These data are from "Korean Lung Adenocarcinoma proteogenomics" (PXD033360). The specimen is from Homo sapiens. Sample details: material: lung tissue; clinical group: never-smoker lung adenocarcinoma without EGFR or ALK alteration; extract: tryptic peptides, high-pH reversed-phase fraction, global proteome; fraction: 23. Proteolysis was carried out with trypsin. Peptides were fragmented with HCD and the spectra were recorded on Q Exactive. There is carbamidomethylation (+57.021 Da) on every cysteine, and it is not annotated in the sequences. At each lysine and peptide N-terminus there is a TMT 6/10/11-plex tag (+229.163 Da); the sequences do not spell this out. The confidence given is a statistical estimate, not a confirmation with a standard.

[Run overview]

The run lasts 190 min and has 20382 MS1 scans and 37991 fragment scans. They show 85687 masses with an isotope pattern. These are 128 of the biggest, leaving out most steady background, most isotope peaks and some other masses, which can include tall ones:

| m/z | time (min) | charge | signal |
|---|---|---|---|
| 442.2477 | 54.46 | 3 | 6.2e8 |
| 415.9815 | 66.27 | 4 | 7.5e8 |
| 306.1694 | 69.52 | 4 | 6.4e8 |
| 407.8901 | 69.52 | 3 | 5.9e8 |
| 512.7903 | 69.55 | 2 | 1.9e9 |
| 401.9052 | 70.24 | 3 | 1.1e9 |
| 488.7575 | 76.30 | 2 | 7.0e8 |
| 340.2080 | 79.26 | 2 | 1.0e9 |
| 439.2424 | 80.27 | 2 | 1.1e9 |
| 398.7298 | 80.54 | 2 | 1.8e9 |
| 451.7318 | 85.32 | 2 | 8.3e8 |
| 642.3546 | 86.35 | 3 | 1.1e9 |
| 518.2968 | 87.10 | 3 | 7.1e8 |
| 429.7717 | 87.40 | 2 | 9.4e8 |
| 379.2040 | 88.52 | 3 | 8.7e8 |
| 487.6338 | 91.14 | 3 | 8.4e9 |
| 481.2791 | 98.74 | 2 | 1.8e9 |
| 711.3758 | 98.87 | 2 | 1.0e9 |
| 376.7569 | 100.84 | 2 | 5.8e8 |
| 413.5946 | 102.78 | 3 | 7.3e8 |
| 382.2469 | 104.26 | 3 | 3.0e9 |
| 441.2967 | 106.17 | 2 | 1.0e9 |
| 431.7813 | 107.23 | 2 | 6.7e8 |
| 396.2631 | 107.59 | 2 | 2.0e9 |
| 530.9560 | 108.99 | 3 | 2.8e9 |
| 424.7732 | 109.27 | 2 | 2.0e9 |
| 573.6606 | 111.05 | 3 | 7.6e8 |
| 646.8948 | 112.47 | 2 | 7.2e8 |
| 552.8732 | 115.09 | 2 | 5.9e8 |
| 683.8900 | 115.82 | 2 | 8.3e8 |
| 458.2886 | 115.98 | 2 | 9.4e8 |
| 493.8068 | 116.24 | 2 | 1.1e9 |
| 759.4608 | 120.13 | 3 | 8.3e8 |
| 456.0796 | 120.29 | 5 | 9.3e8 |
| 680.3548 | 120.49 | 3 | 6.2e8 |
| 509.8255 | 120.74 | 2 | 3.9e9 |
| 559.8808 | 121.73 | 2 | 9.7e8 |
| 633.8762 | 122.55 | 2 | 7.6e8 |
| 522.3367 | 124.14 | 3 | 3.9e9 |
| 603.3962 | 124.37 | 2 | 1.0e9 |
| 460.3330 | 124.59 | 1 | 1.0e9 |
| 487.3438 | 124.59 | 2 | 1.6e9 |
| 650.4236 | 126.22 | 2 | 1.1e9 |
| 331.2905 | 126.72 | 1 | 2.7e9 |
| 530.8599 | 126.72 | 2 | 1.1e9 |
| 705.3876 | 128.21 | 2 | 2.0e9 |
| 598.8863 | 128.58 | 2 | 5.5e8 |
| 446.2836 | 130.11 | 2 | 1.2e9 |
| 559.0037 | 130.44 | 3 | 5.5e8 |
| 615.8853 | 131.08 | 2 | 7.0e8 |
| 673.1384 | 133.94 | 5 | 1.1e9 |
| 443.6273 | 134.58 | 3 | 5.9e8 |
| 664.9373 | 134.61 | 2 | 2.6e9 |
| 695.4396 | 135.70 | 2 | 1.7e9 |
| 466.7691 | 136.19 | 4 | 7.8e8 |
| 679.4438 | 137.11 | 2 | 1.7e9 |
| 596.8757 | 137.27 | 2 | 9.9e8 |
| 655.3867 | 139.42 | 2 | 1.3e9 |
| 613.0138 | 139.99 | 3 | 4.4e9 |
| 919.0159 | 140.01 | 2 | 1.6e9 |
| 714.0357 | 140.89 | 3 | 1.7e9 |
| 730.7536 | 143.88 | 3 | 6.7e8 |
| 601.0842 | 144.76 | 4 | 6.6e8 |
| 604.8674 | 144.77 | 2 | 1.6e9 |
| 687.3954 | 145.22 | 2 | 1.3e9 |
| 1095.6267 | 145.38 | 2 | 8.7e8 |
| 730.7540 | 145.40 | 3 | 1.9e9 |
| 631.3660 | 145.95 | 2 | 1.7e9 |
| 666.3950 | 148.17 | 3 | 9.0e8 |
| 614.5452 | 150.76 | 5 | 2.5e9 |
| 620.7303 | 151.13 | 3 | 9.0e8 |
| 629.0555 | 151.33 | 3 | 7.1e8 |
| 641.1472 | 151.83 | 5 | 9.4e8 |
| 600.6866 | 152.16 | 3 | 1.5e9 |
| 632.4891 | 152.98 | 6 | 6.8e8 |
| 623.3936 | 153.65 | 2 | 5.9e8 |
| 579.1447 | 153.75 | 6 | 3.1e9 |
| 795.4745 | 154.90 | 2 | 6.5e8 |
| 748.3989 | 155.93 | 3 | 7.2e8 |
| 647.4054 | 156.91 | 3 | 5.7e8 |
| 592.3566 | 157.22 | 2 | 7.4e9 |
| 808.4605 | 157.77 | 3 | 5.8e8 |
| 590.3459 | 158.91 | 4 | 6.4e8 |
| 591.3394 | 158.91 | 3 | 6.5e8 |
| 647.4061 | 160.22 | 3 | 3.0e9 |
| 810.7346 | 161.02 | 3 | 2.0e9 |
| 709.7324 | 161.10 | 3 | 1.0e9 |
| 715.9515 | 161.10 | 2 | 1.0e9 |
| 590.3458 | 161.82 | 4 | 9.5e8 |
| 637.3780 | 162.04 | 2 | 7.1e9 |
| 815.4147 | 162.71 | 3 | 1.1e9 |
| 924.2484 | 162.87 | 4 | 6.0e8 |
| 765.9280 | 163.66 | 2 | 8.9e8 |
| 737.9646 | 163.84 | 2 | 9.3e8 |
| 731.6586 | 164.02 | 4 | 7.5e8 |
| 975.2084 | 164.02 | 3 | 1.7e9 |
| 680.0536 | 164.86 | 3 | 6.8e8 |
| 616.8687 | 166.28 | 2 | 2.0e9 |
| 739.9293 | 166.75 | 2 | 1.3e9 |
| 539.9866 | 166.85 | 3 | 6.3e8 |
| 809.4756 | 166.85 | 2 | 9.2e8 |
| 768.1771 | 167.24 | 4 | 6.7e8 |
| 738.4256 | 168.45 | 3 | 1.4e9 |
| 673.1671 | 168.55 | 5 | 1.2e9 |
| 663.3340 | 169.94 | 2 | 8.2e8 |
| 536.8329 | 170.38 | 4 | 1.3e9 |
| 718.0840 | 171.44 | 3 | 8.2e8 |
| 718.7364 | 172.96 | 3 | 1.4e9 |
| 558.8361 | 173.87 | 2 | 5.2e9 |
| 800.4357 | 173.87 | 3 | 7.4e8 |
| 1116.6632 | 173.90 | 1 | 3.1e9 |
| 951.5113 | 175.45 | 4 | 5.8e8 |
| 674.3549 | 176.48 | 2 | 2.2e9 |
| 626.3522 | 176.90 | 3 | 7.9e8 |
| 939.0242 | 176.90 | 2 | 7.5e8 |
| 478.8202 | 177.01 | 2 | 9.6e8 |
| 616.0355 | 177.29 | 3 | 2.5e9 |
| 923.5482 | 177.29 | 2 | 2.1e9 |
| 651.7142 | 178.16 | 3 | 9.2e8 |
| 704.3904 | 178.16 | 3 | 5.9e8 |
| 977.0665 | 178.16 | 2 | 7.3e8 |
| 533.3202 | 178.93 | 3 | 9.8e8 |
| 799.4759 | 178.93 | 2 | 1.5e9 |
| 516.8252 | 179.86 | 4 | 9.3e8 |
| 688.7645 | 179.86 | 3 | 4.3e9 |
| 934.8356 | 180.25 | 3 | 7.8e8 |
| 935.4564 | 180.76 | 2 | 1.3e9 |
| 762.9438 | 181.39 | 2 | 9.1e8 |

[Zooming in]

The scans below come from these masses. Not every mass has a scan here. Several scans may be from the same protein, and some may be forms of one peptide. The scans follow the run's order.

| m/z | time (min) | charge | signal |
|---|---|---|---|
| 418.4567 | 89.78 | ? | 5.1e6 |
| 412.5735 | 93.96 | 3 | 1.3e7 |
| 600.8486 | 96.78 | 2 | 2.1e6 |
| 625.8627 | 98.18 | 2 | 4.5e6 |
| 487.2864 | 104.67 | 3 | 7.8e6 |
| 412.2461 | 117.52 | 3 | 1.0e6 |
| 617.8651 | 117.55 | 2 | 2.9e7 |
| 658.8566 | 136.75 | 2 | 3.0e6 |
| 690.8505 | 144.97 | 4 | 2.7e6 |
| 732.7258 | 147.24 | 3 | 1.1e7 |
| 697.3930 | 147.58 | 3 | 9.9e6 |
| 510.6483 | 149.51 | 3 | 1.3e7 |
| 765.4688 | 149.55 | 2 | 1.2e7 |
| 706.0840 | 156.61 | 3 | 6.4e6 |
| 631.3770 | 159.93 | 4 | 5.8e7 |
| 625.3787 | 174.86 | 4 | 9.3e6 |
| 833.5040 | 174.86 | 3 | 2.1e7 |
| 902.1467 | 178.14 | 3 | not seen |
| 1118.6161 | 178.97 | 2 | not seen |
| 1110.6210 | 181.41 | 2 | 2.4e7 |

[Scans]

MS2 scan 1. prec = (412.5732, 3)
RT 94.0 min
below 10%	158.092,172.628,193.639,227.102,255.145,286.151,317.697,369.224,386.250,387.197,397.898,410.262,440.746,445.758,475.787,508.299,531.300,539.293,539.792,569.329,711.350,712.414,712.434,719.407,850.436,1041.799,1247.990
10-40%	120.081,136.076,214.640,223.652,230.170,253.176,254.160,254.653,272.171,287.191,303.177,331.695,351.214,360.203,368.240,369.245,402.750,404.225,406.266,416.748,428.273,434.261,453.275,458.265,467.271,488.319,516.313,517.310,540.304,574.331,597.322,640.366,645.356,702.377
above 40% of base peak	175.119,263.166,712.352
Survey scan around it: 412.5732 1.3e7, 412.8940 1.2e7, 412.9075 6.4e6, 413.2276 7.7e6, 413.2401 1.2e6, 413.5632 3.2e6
Top hit: RFEGLTQR
Posterior probability: 99%
Protein: Serine/threonine-protein kinase 38-like (STK38L, Q9Y2H1)
What each peak is:
120.081: F immonium
158.092: y1-NH3
175.119: y1
193.639: b1++
230.170: intact tag
286.151: y2-NH3
303.177: y2
331.695: b3++
360.203: b4++
387.197: y3-NH3
404.225: y3
416.748: b5++
458.265: b6-H2O++
467.271: b6++
516.313: b2-NH3
517.310: y4
531.300: b7++
574.331: y5
645.356: b3-NH3
702.377: b4-NH3
719.407: b4
850.436: y7

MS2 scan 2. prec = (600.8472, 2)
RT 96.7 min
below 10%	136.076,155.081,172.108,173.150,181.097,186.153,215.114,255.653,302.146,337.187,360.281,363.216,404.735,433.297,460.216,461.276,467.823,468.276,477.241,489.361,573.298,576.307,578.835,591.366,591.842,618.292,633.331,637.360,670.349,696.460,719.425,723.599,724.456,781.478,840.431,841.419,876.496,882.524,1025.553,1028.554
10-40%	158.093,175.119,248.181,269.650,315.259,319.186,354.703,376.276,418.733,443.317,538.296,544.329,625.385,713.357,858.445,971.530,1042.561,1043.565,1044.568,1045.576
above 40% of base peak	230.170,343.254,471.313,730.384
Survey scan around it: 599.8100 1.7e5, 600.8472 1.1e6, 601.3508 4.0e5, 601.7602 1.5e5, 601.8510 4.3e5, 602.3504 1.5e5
Top hit: LQPGVGTSGR
Posterior probability: 99%
Protein: LIX1-like protein (LIX1L, Q8IVB5)
What each peak is:
155.081: int(PG)
158.093: y1-NH3
175.119: y1
215.114: y2-NH3
230.170: intact tag
302.146: y3-NH3
315.259: a1
343.254: b1
443.317: a2
460.216: y5-NH3
471.313: b2
477.241: y5
576.307: y6
591.842: prec-H2O++
625.385: b4
633.331: y7
696.460: a5
713.357: y8-NH3
724.456: b5
730.384: y8
781.478: b6
840.431: y9-H2O
841.419: y9-NH3
858.445: y9
882.524: b7

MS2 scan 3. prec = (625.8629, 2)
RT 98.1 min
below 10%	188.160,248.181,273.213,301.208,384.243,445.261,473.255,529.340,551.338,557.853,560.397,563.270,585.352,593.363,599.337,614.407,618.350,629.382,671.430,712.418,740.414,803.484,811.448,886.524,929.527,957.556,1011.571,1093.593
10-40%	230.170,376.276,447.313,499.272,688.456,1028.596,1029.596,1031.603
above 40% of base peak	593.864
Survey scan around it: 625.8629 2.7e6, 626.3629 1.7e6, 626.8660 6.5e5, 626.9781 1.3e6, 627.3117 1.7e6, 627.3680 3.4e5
Top hit: AM[Oxidation]DQLAK
Posterior probability: 99%
Protein: Adipogenesis regulatory factor (ADIRF, Q15847)
What each peak is:
230.170: intact tag
273.213: a1
301.208: b1
376.276: y1
384.243: b2-CH4SO
447.313: y2
499.272: b3-CH4SO
560.397: y3
563.270: b3
593.864: prec-CH4SO++
671.430: y4-NH3
688.456: y4
740.414: b5-CH4SO
803.484: y5
811.448: b6-CH4SO
886.524: y6-CH4SO

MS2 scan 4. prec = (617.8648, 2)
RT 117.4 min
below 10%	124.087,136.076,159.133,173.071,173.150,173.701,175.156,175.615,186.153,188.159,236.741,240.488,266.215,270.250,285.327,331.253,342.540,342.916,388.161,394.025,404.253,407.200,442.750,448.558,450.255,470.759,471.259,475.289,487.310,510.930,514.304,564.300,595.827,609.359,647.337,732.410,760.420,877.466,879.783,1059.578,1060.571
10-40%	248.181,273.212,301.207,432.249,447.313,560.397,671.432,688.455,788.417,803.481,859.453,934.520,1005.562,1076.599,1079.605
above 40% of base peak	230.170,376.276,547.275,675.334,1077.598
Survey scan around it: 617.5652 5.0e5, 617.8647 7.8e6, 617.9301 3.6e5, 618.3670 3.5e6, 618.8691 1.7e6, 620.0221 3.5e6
Against scan 3, this peptide measures about 16.00 Da lighter. Shared peaks include that scan's b1, y1, y2, y3, y4 and y5. Moved by the same mass: that scan's b3 to 547.275.
Top hit: AMDQLAK
Posterior probability: 99%
Protein: Adipogenesis regulatory factor (ADIRF, Q15847)
What each peak is:
230.170: intact tag
273.212: a1
301.207: b1
376.276: y1
404.253: a2
432.249: b2
447.313: y2
547.275: b3
560.397: y3
647.337: a4
671.432: y4-NH3
675.334: b4
688.455: y4
760.420: a5
788.417: b5
803.481: y5
859.453: b6
934.520: y6

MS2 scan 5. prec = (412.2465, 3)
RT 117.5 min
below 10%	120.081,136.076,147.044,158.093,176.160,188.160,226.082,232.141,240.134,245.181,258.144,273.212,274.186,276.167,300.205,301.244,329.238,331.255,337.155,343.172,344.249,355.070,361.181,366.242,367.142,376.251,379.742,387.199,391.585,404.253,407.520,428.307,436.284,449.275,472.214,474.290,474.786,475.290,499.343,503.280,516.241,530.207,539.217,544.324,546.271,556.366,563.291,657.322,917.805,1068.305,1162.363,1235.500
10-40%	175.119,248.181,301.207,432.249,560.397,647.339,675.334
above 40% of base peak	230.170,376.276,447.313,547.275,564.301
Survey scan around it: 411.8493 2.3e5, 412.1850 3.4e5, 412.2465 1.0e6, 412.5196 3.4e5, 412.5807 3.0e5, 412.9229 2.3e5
The same neutral mass as scan 4, at another charge and at about the same time. Shared peaks include that scan's b1, b2, b3, b4, y1, y2 and y3.
Top hit: AMDQLAK
Posterior probability: 98%
Protein: Adipogenesis regulatory factor (ADIRF, Q15847)
What each peak is:
230.170: intact tag
273.212: a1
301.207: b1
376.276: y1
404.253: a2
432.249: b2
447.313: y2
547.275: b3
560.397: y3
647.339: a4
657.322: b4-H2O
675.334: b4

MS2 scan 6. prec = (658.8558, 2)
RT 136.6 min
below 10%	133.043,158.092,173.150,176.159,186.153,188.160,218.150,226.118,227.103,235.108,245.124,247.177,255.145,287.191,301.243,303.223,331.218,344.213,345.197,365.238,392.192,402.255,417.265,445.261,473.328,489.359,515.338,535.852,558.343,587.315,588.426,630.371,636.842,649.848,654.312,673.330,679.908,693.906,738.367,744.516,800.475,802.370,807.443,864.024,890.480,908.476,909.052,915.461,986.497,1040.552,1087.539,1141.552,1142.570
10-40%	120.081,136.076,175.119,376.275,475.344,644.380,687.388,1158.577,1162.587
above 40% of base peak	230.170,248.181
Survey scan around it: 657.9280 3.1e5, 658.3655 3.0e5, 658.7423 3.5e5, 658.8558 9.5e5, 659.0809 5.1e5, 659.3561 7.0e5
Top hit: TALEYTFSR
Posterior probability: 99%
Protein: Sodium/potassium-transporting ATPase subunit beta-3 (ATP1B3, P54709)
What each peak is:
120.081: F immonium
136.076: Y immonium
158.092: y1-NH3
175.119: y1
230.170: intact tag
245.124: y2-NH3
303.223: a1
331.218: b1
392.192: y3-NH3
402.255: b2
515.338: b3
644.380: b4
649.848: prec-H2O++
673.330: y5
802.370: y6
807.443: b5
890.480: b6-H2O
915.461: y7
986.497: y8

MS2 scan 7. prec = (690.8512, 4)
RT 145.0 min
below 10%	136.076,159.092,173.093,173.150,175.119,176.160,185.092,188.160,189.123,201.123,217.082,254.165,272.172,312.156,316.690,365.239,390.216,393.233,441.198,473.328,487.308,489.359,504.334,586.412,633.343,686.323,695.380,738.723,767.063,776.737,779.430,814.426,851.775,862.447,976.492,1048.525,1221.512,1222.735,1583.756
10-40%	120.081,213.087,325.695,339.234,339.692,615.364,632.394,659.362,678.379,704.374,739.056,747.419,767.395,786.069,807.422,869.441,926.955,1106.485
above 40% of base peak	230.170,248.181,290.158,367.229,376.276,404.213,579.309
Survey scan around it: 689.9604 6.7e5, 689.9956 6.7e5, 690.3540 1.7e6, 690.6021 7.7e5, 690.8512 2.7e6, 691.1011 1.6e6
Top hit: HPDVEVDGFSELRWDDQQK with an M+2 precursor
Posterior probability: 99%
Protein: Poly [ADP-ribose] polymerase 1 (PARP1, P09874)
What each peak is:
120.081: F immonium
159.092: W immonium
185.092: int(PD-CO)
213.087: int(PD)
217.082: int(SE)
230.170: intact tag
290.158: b3++
312.156: int(PDV)
339.234: a1
339.692: b4++
367.229: b1
376.276: y1
404.213: b5++
441.198: int(PDVE)
487.308: y2-NH3
504.334: y2
579.309: b3
615.364: y3-NH3
632.394: y3
659.362: y8++
678.379: b4
747.419: y4
767.395: y10++
779.430: a5
807.422: b5
862.447: y5
869.441: y12++
926.955: y13++
976.492: y14++
1048.525: y6

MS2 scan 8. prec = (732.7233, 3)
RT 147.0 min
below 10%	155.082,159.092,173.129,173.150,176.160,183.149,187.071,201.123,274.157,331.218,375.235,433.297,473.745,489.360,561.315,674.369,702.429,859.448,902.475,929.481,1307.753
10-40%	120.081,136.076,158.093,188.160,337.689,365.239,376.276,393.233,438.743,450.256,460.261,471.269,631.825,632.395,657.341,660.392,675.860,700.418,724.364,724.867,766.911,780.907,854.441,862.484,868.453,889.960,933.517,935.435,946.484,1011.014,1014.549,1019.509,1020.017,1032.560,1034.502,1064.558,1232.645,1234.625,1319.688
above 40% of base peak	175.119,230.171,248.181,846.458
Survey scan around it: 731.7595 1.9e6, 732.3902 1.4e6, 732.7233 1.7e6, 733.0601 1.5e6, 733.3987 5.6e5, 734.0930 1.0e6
Top hit: YGPIADVSIVYDQQSRR
Posterior probability: 99%
Protein: Transformer-2 protein homolog beta (TRA2B, P62995)
What each peak is:
136.076: Y immonium
158.093: y1-NH3
175.119: y1
230.171: intact tag
331.218: y2
337.689: y5++
365.239: a1
393.233: b1
450.256: b2
632.395: a4
657.341: y5-NH3
660.392: b4
674.369: y5
675.860: y11++
724.364: y12-H2O++
724.867: y12-NH3++
846.458: b6
902.475: y16++
935.435: y7-NH3
1014.549: b8-H2O
1032.560: b8
1034.502: y8-NH3
1234.625: y10-NH3

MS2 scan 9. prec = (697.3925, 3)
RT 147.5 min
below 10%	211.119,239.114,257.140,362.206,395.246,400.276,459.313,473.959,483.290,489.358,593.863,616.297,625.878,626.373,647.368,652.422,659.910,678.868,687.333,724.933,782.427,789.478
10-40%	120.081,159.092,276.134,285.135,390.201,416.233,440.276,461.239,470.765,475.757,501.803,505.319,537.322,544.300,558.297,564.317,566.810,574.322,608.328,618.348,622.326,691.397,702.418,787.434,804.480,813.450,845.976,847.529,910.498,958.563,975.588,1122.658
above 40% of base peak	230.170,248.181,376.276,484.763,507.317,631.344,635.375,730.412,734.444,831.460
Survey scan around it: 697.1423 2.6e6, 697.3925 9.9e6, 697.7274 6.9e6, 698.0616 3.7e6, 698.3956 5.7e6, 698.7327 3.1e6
Top hit: CAIGVTHFQLVQMK
Posterior probability: 99%
Protein: Golgi apparatus protein 1 (GLG1, Q92896)
What each peak is:
120.081: F immonium
211.119: int(TH-CO)
230.170: intact tag
239.114: int(TH)
257.140: int(HF-CO)
276.134: int(FQ)
285.135: int(HF)
362.206: a1
376.276: y1
390.201: b1
461.239: b2
475.757: b7-H2O++
484.763: b7++
507.317: y2
558.297: b8++
574.322: b3
618.348: y3-NH3
622.326: b9++
631.344: b4
635.375: y3
678.868: b10++
691.397: prec-H2O+++
702.418: a5
730.412: b5
734.444: y4
813.450: b6-H2O
831.460: b6
847.529: y5
958.563: y6-NH3
975.588: y6
1122.658: y7

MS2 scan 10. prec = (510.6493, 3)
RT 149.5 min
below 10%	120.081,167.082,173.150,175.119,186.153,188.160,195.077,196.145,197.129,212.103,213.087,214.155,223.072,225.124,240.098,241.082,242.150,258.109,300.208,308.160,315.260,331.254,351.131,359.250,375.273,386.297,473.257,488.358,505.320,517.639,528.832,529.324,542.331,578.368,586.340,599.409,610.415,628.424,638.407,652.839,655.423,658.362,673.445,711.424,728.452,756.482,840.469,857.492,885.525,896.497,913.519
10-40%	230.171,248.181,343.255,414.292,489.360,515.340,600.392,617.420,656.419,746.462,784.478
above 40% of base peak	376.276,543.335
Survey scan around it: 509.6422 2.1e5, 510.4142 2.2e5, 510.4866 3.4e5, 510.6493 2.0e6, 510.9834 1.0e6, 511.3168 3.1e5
Top hit: LAELQEQLK
Posterior probability: 99%
Protein: Bromodomain-containing protein 4 (BRD4, O60885) (or a close relative)
What each peak is:
214.155: int(LQ-CO)
230.171: intact tag
240.098: int(QE-H2O)
242.150: int(LQ)
258.109: int(QE)
315.260: a1
343.255: b1
359.250: y1-NH3
376.276: y1
386.297: a2
414.292: b2
489.360: y2
515.340: a3
543.335: b3
599.409: y3-H2O
600.392: y3-NH3
617.420: y3
628.424: a4
638.407: b4-H2O
656.419: b4
728.452: y4-H2O
746.462: y4
756.482: a5
784.478: b5
857.492: y5-NH3
885.525: a6
896.497: b6-NH3
913.519: b6

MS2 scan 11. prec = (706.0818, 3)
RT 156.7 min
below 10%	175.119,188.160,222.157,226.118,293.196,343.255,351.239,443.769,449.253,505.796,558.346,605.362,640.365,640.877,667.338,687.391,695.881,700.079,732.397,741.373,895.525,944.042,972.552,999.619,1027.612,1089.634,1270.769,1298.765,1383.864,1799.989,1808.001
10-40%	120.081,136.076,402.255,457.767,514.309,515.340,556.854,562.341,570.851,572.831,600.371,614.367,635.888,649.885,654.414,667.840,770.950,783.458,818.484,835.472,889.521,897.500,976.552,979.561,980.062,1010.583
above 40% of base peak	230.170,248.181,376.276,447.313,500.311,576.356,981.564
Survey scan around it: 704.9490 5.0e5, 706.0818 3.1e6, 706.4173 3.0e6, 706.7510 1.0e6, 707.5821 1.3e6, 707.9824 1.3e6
Top hit: TAIRENLISALEEAK
Posterior probability: 99%
Protein: Trifunctional purine biosynthetic protein adenosine-3 (GART, P22102)
What each peak is:
230.170: intact tag
376.276: y1
402.255: b2
447.313: y2
449.253: b6-NH3++
457.767: b6++
505.796: b7-NH3++
514.309: b7++
515.340: b3
558.346: y3-H2O
562.341: b8-NH3++
570.851: b8++
576.356: y3
605.362: b9-H2O++
614.367: b9++
640.877: b10-H2O++
649.885: b10++
654.414: b4-NH3
687.391: y4-H2O
700.079: prec-H2O+++
770.950: b12++
783.458: b5-NH3
818.484: y5
835.472: b13++
889.521: y6
897.500: b6-NH3
976.552: y7
999.619: a7
1010.583: b7-NH3
1027.612: b7
1089.634: y8
1270.769: a10
1298.765: b10

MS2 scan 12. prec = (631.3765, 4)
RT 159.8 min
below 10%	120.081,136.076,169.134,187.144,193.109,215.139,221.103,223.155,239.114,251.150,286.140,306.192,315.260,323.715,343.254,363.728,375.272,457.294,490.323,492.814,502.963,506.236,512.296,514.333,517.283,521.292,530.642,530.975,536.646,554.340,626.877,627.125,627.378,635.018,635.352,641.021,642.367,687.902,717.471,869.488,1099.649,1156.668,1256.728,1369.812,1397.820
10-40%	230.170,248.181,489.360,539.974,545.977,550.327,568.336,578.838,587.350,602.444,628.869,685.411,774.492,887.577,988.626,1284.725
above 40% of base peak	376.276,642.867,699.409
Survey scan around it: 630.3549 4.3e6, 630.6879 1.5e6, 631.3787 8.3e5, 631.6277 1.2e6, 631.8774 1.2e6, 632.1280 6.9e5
Top hit: LFRPVAADGQLHTLGDLLK
Posterior probability: 99%
Protein: Autophagy protein 5 (ATG5, Q9H1Y0)
What each peak is:
120.081: F immonium
187.144: int(TL-CO)
215.139: int(TL)
221.103: int(HT-H2O)
223.155: int(LH-CO)
230.170: intact tag
239.114: int(HT)
251.150: int(LH)
286.140: int(LGD)
315.260: a1
323.715: b3++
343.254: b1
363.728: b4-NH3++
376.276: y1
457.294: b6++
489.360: y2
490.323: b2
492.814: b7++
512.296: b12+++
545.977: b13+++
550.327: b8++
554.340: y8-H2O++
578.838: b9++
602.444: y3
626.877: prec-H2O++++
627.125: prec-NH3++++
627.378: prec-NH3++++ isotope
641.021: b16+++
642.867: b10++
699.409: b11++
717.471: y4
774.492: y5
887.577: y6
988.626: y7
1099.649: b8
1156.668: b9
1256.728: a10
1284.725: b10
1369.812: a11
1397.820: b11

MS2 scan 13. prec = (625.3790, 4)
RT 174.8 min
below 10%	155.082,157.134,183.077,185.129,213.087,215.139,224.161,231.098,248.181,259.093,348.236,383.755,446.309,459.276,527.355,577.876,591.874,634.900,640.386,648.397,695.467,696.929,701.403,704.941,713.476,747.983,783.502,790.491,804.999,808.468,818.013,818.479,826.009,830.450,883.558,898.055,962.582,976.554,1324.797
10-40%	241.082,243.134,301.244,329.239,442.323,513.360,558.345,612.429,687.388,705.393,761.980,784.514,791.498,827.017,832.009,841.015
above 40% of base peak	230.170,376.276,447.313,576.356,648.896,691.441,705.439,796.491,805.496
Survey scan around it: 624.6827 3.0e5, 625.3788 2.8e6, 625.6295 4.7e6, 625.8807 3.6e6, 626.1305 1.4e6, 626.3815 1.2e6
Relative to scan 11, the neutral mass is about 382.26 Da heavier. Shared peaks include that scan's y1, y2, y3, y5 and y7. Moved by the same mass, divided by the ion's charge: scan 11's b2 to 784.514 (b6 here), b6++ to 648.896 (b10++ here), b7++ to 705.439 (b11++ here), b8++ to 761.980 (b12++ here), b9++ to 805.496 (b13++ here).
Top hit: VLAVTAIRENLISALEEAK
Posterior probability: 99%
Protein: Trifunctional purine biosynthetic protein adenosine-3 (GART, P22102)
What each peak is:
157.134: int(LA-CO)
185.129: int(LA)
215.139: int(LE-CO)
224.161: y2++
230.170: intact tag
231.098: int(EE-CO)
241.082: int(EE-H2O)
243.134: int(LE)
259.093: int(EE)
301.244: a1
329.239: b1
376.276: y1
442.323: b2
447.313: y2
513.360: b3
527.355: b8++
558.345: y3-H2O
576.356: y3
591.874: b9++
612.429: b4
640.386: b10-NH3++
648.896: b10++
687.388: y4-H2O
695.467: b5-H2O
696.929: b11-NH3++
705.393: y4
705.439: b11++
713.476: b5
761.980: b12++
784.514: b6
796.491: b13-H2O++
805.496: b13++
818.479: y5
832.009: b14-H2O++
841.015: b14++
976.554: y7

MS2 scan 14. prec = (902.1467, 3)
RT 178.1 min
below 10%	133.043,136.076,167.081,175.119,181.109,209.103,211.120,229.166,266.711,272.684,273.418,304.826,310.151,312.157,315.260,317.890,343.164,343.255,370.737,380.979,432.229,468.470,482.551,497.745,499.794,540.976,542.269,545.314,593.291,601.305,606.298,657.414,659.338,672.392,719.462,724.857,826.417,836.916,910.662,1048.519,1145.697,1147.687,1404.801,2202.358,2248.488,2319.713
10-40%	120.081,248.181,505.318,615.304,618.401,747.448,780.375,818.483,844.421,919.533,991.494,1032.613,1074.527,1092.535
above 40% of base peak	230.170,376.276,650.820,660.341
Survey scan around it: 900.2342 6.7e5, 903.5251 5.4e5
Top hit: DSLDPSFTHAMQLLTAEIEK
Posterior probability: 99%
Protein: KH domain-containing, RNA-binding, signal transduction-associated protein 1 (KHDRBS1, Q07666)
What each peak is:
120.081: F immonium
181.109: int(HA-CO)
209.103: int(HA)
230.170: intact tag
310.151: int(THA)
376.276: y1
432.229: b2
505.318: y2
545.314: b3
606.298: b9-H2O++
615.304: b9++
618.401: y3
650.820: b10++
660.341: b4
747.448: y4
780.375: b12++
818.483: y5
826.417: b6-H2O
836.916: b13++
844.421: b6
919.533: y6
991.494: b7
1032.613: y7
1074.527: b8-H2O
1092.535: b8
1145.697: y8
1404.801: y10

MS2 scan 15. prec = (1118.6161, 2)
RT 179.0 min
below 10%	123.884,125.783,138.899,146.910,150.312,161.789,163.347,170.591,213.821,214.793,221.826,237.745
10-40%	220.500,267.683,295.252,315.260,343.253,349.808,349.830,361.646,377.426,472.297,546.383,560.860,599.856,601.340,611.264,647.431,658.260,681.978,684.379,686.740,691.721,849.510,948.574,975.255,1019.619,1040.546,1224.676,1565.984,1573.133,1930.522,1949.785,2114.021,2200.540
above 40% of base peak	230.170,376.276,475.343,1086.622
Top hit: LEEM[Oxidation]INELAVAMTAVK
Posterior probability: 99%
Protein: Transmembrane emp24 domain-containing protein 2 (TMED2, Q15363)
What each peak is:
230.170: intact tag
315.260: a1
343.253: b1
376.276: y1
472.297: b2
475.343: y2
546.383: y3
601.340: b3
647.431: y4
684.379: b4-CH4SO
849.510: y6
948.574: y7
1019.619: y8
1040.546: b7-CH4SO
1086.622: prec-CH4SO++

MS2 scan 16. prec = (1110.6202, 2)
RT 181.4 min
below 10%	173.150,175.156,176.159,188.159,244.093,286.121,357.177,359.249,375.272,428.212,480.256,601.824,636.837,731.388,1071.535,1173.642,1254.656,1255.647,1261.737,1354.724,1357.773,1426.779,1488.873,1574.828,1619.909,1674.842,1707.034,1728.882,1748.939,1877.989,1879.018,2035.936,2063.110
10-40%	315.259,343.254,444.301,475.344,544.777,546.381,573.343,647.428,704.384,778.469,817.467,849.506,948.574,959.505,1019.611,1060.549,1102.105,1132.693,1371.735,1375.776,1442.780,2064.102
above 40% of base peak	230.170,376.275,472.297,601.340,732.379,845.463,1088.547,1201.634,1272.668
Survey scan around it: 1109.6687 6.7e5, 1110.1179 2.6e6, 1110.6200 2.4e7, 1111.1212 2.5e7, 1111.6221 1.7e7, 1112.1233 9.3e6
Against scan 15, this peptide measures about 15.99 Da lighter. Recurring here: that scan's b3, y1, y2, y3, y4, y6, y7 and y8.
Top hit: LEEMINELAVAMTAVK
Posterior probability: 99%
Protein: Transmembrane emp24 domain-containing protein 2 (TMED2, Q15363)
What each peak is:
230.170: intact tag
244.093: int(NE)
315.259: a1
343.254: b1
357.177: int(INE)
359.249: y1-NH3
376.275: y1
428.212: int(NELA)
444.301: a2
472.297: b2
475.344: y2
546.381: y3
573.343: a3
601.340: b3
647.428: y4
704.384: a4
732.379: b4
778.469: y5
817.467: a5
845.463: b5
849.506: y6
948.574: y7
959.505: b6
1019.611: y8
1060.549: a7
1088.547: b7
1102.105: prec-NH3++
1132.693: y9
1173.642: a8
1201.634: b8
1254.656: b9-H2O
1255.647: b9-NH3
1261.737: y10
1272.668: b9
1357.773: y11-H2O
1371.735: b10
1375.776: y11
1442.780: b11
1488.873: y12
1619.909: y13
1728.882: b14-NH3
1748.939: y14
1877.989: y15

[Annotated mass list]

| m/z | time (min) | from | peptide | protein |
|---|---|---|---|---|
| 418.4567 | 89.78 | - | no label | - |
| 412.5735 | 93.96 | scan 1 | RFEGLTQR | STK38L |
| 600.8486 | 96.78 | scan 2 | LQPGVGTSGR | LIX1L |
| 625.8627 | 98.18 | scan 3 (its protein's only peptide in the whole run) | AM[Oxidation]DQLAK | ADIRF (rests on one peptide) |
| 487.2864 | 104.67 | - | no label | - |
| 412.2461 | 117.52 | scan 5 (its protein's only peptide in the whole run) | AMDQLAK | ADIRF (rests on one peptide) |
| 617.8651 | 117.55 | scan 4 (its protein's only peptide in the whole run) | AMDQLAK | ADIRF (rests on one peptide) |
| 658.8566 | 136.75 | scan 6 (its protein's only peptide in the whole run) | TALEYTFSR | ATP1B3 (rests on one peptide) |
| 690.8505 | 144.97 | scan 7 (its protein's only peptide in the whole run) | HPDVEVDGFSELRWDDQQK with an M+2 precursor | PARP1 (rests on one peptide) |
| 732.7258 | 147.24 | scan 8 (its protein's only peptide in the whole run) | YGPIADVSIVYDQQSRR | TRA2B (rests on one peptide) |
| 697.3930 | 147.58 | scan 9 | CAIGVTHFQLVQMK | GLG1 |
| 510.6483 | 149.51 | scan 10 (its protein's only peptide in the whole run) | LAELQEQLK | BRD4 (or a close relative) (rests on one peptide) |
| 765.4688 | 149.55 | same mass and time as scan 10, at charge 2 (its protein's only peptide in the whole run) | LAELQEQLK | BRD4 (or a close relative) (rests on one peptide) |
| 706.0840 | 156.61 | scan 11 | TAIRENLISALEEAK | GART |
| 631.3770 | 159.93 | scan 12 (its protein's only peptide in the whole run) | LFRPVAADGQLHTLGDLLK | ATG5 (rests on one peptide) |
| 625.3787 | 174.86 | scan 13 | VLAVTAIRENLISALEEAK | GART |
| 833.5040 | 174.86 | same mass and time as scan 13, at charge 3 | VLAVTAIRENLISALEEAK | GART |
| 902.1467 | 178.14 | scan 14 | DSLDPSFTHAMQLLTAEIEK | KHDRBS1 |
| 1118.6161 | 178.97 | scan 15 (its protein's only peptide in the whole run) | LEEM[Oxidation]INELAVAMTAVK | TMED2 (rests on one peptide) |
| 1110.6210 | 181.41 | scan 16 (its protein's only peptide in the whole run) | LEEMINELAVAMTAVK | TMED2 (rests on one peptide) |

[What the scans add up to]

- Scans 11 and 13: 2 peptides of Trifunctional purine biosynthetic protein adenosine-3 (GART, P22102). These scans cover residues 386-404 of its 1010 residues.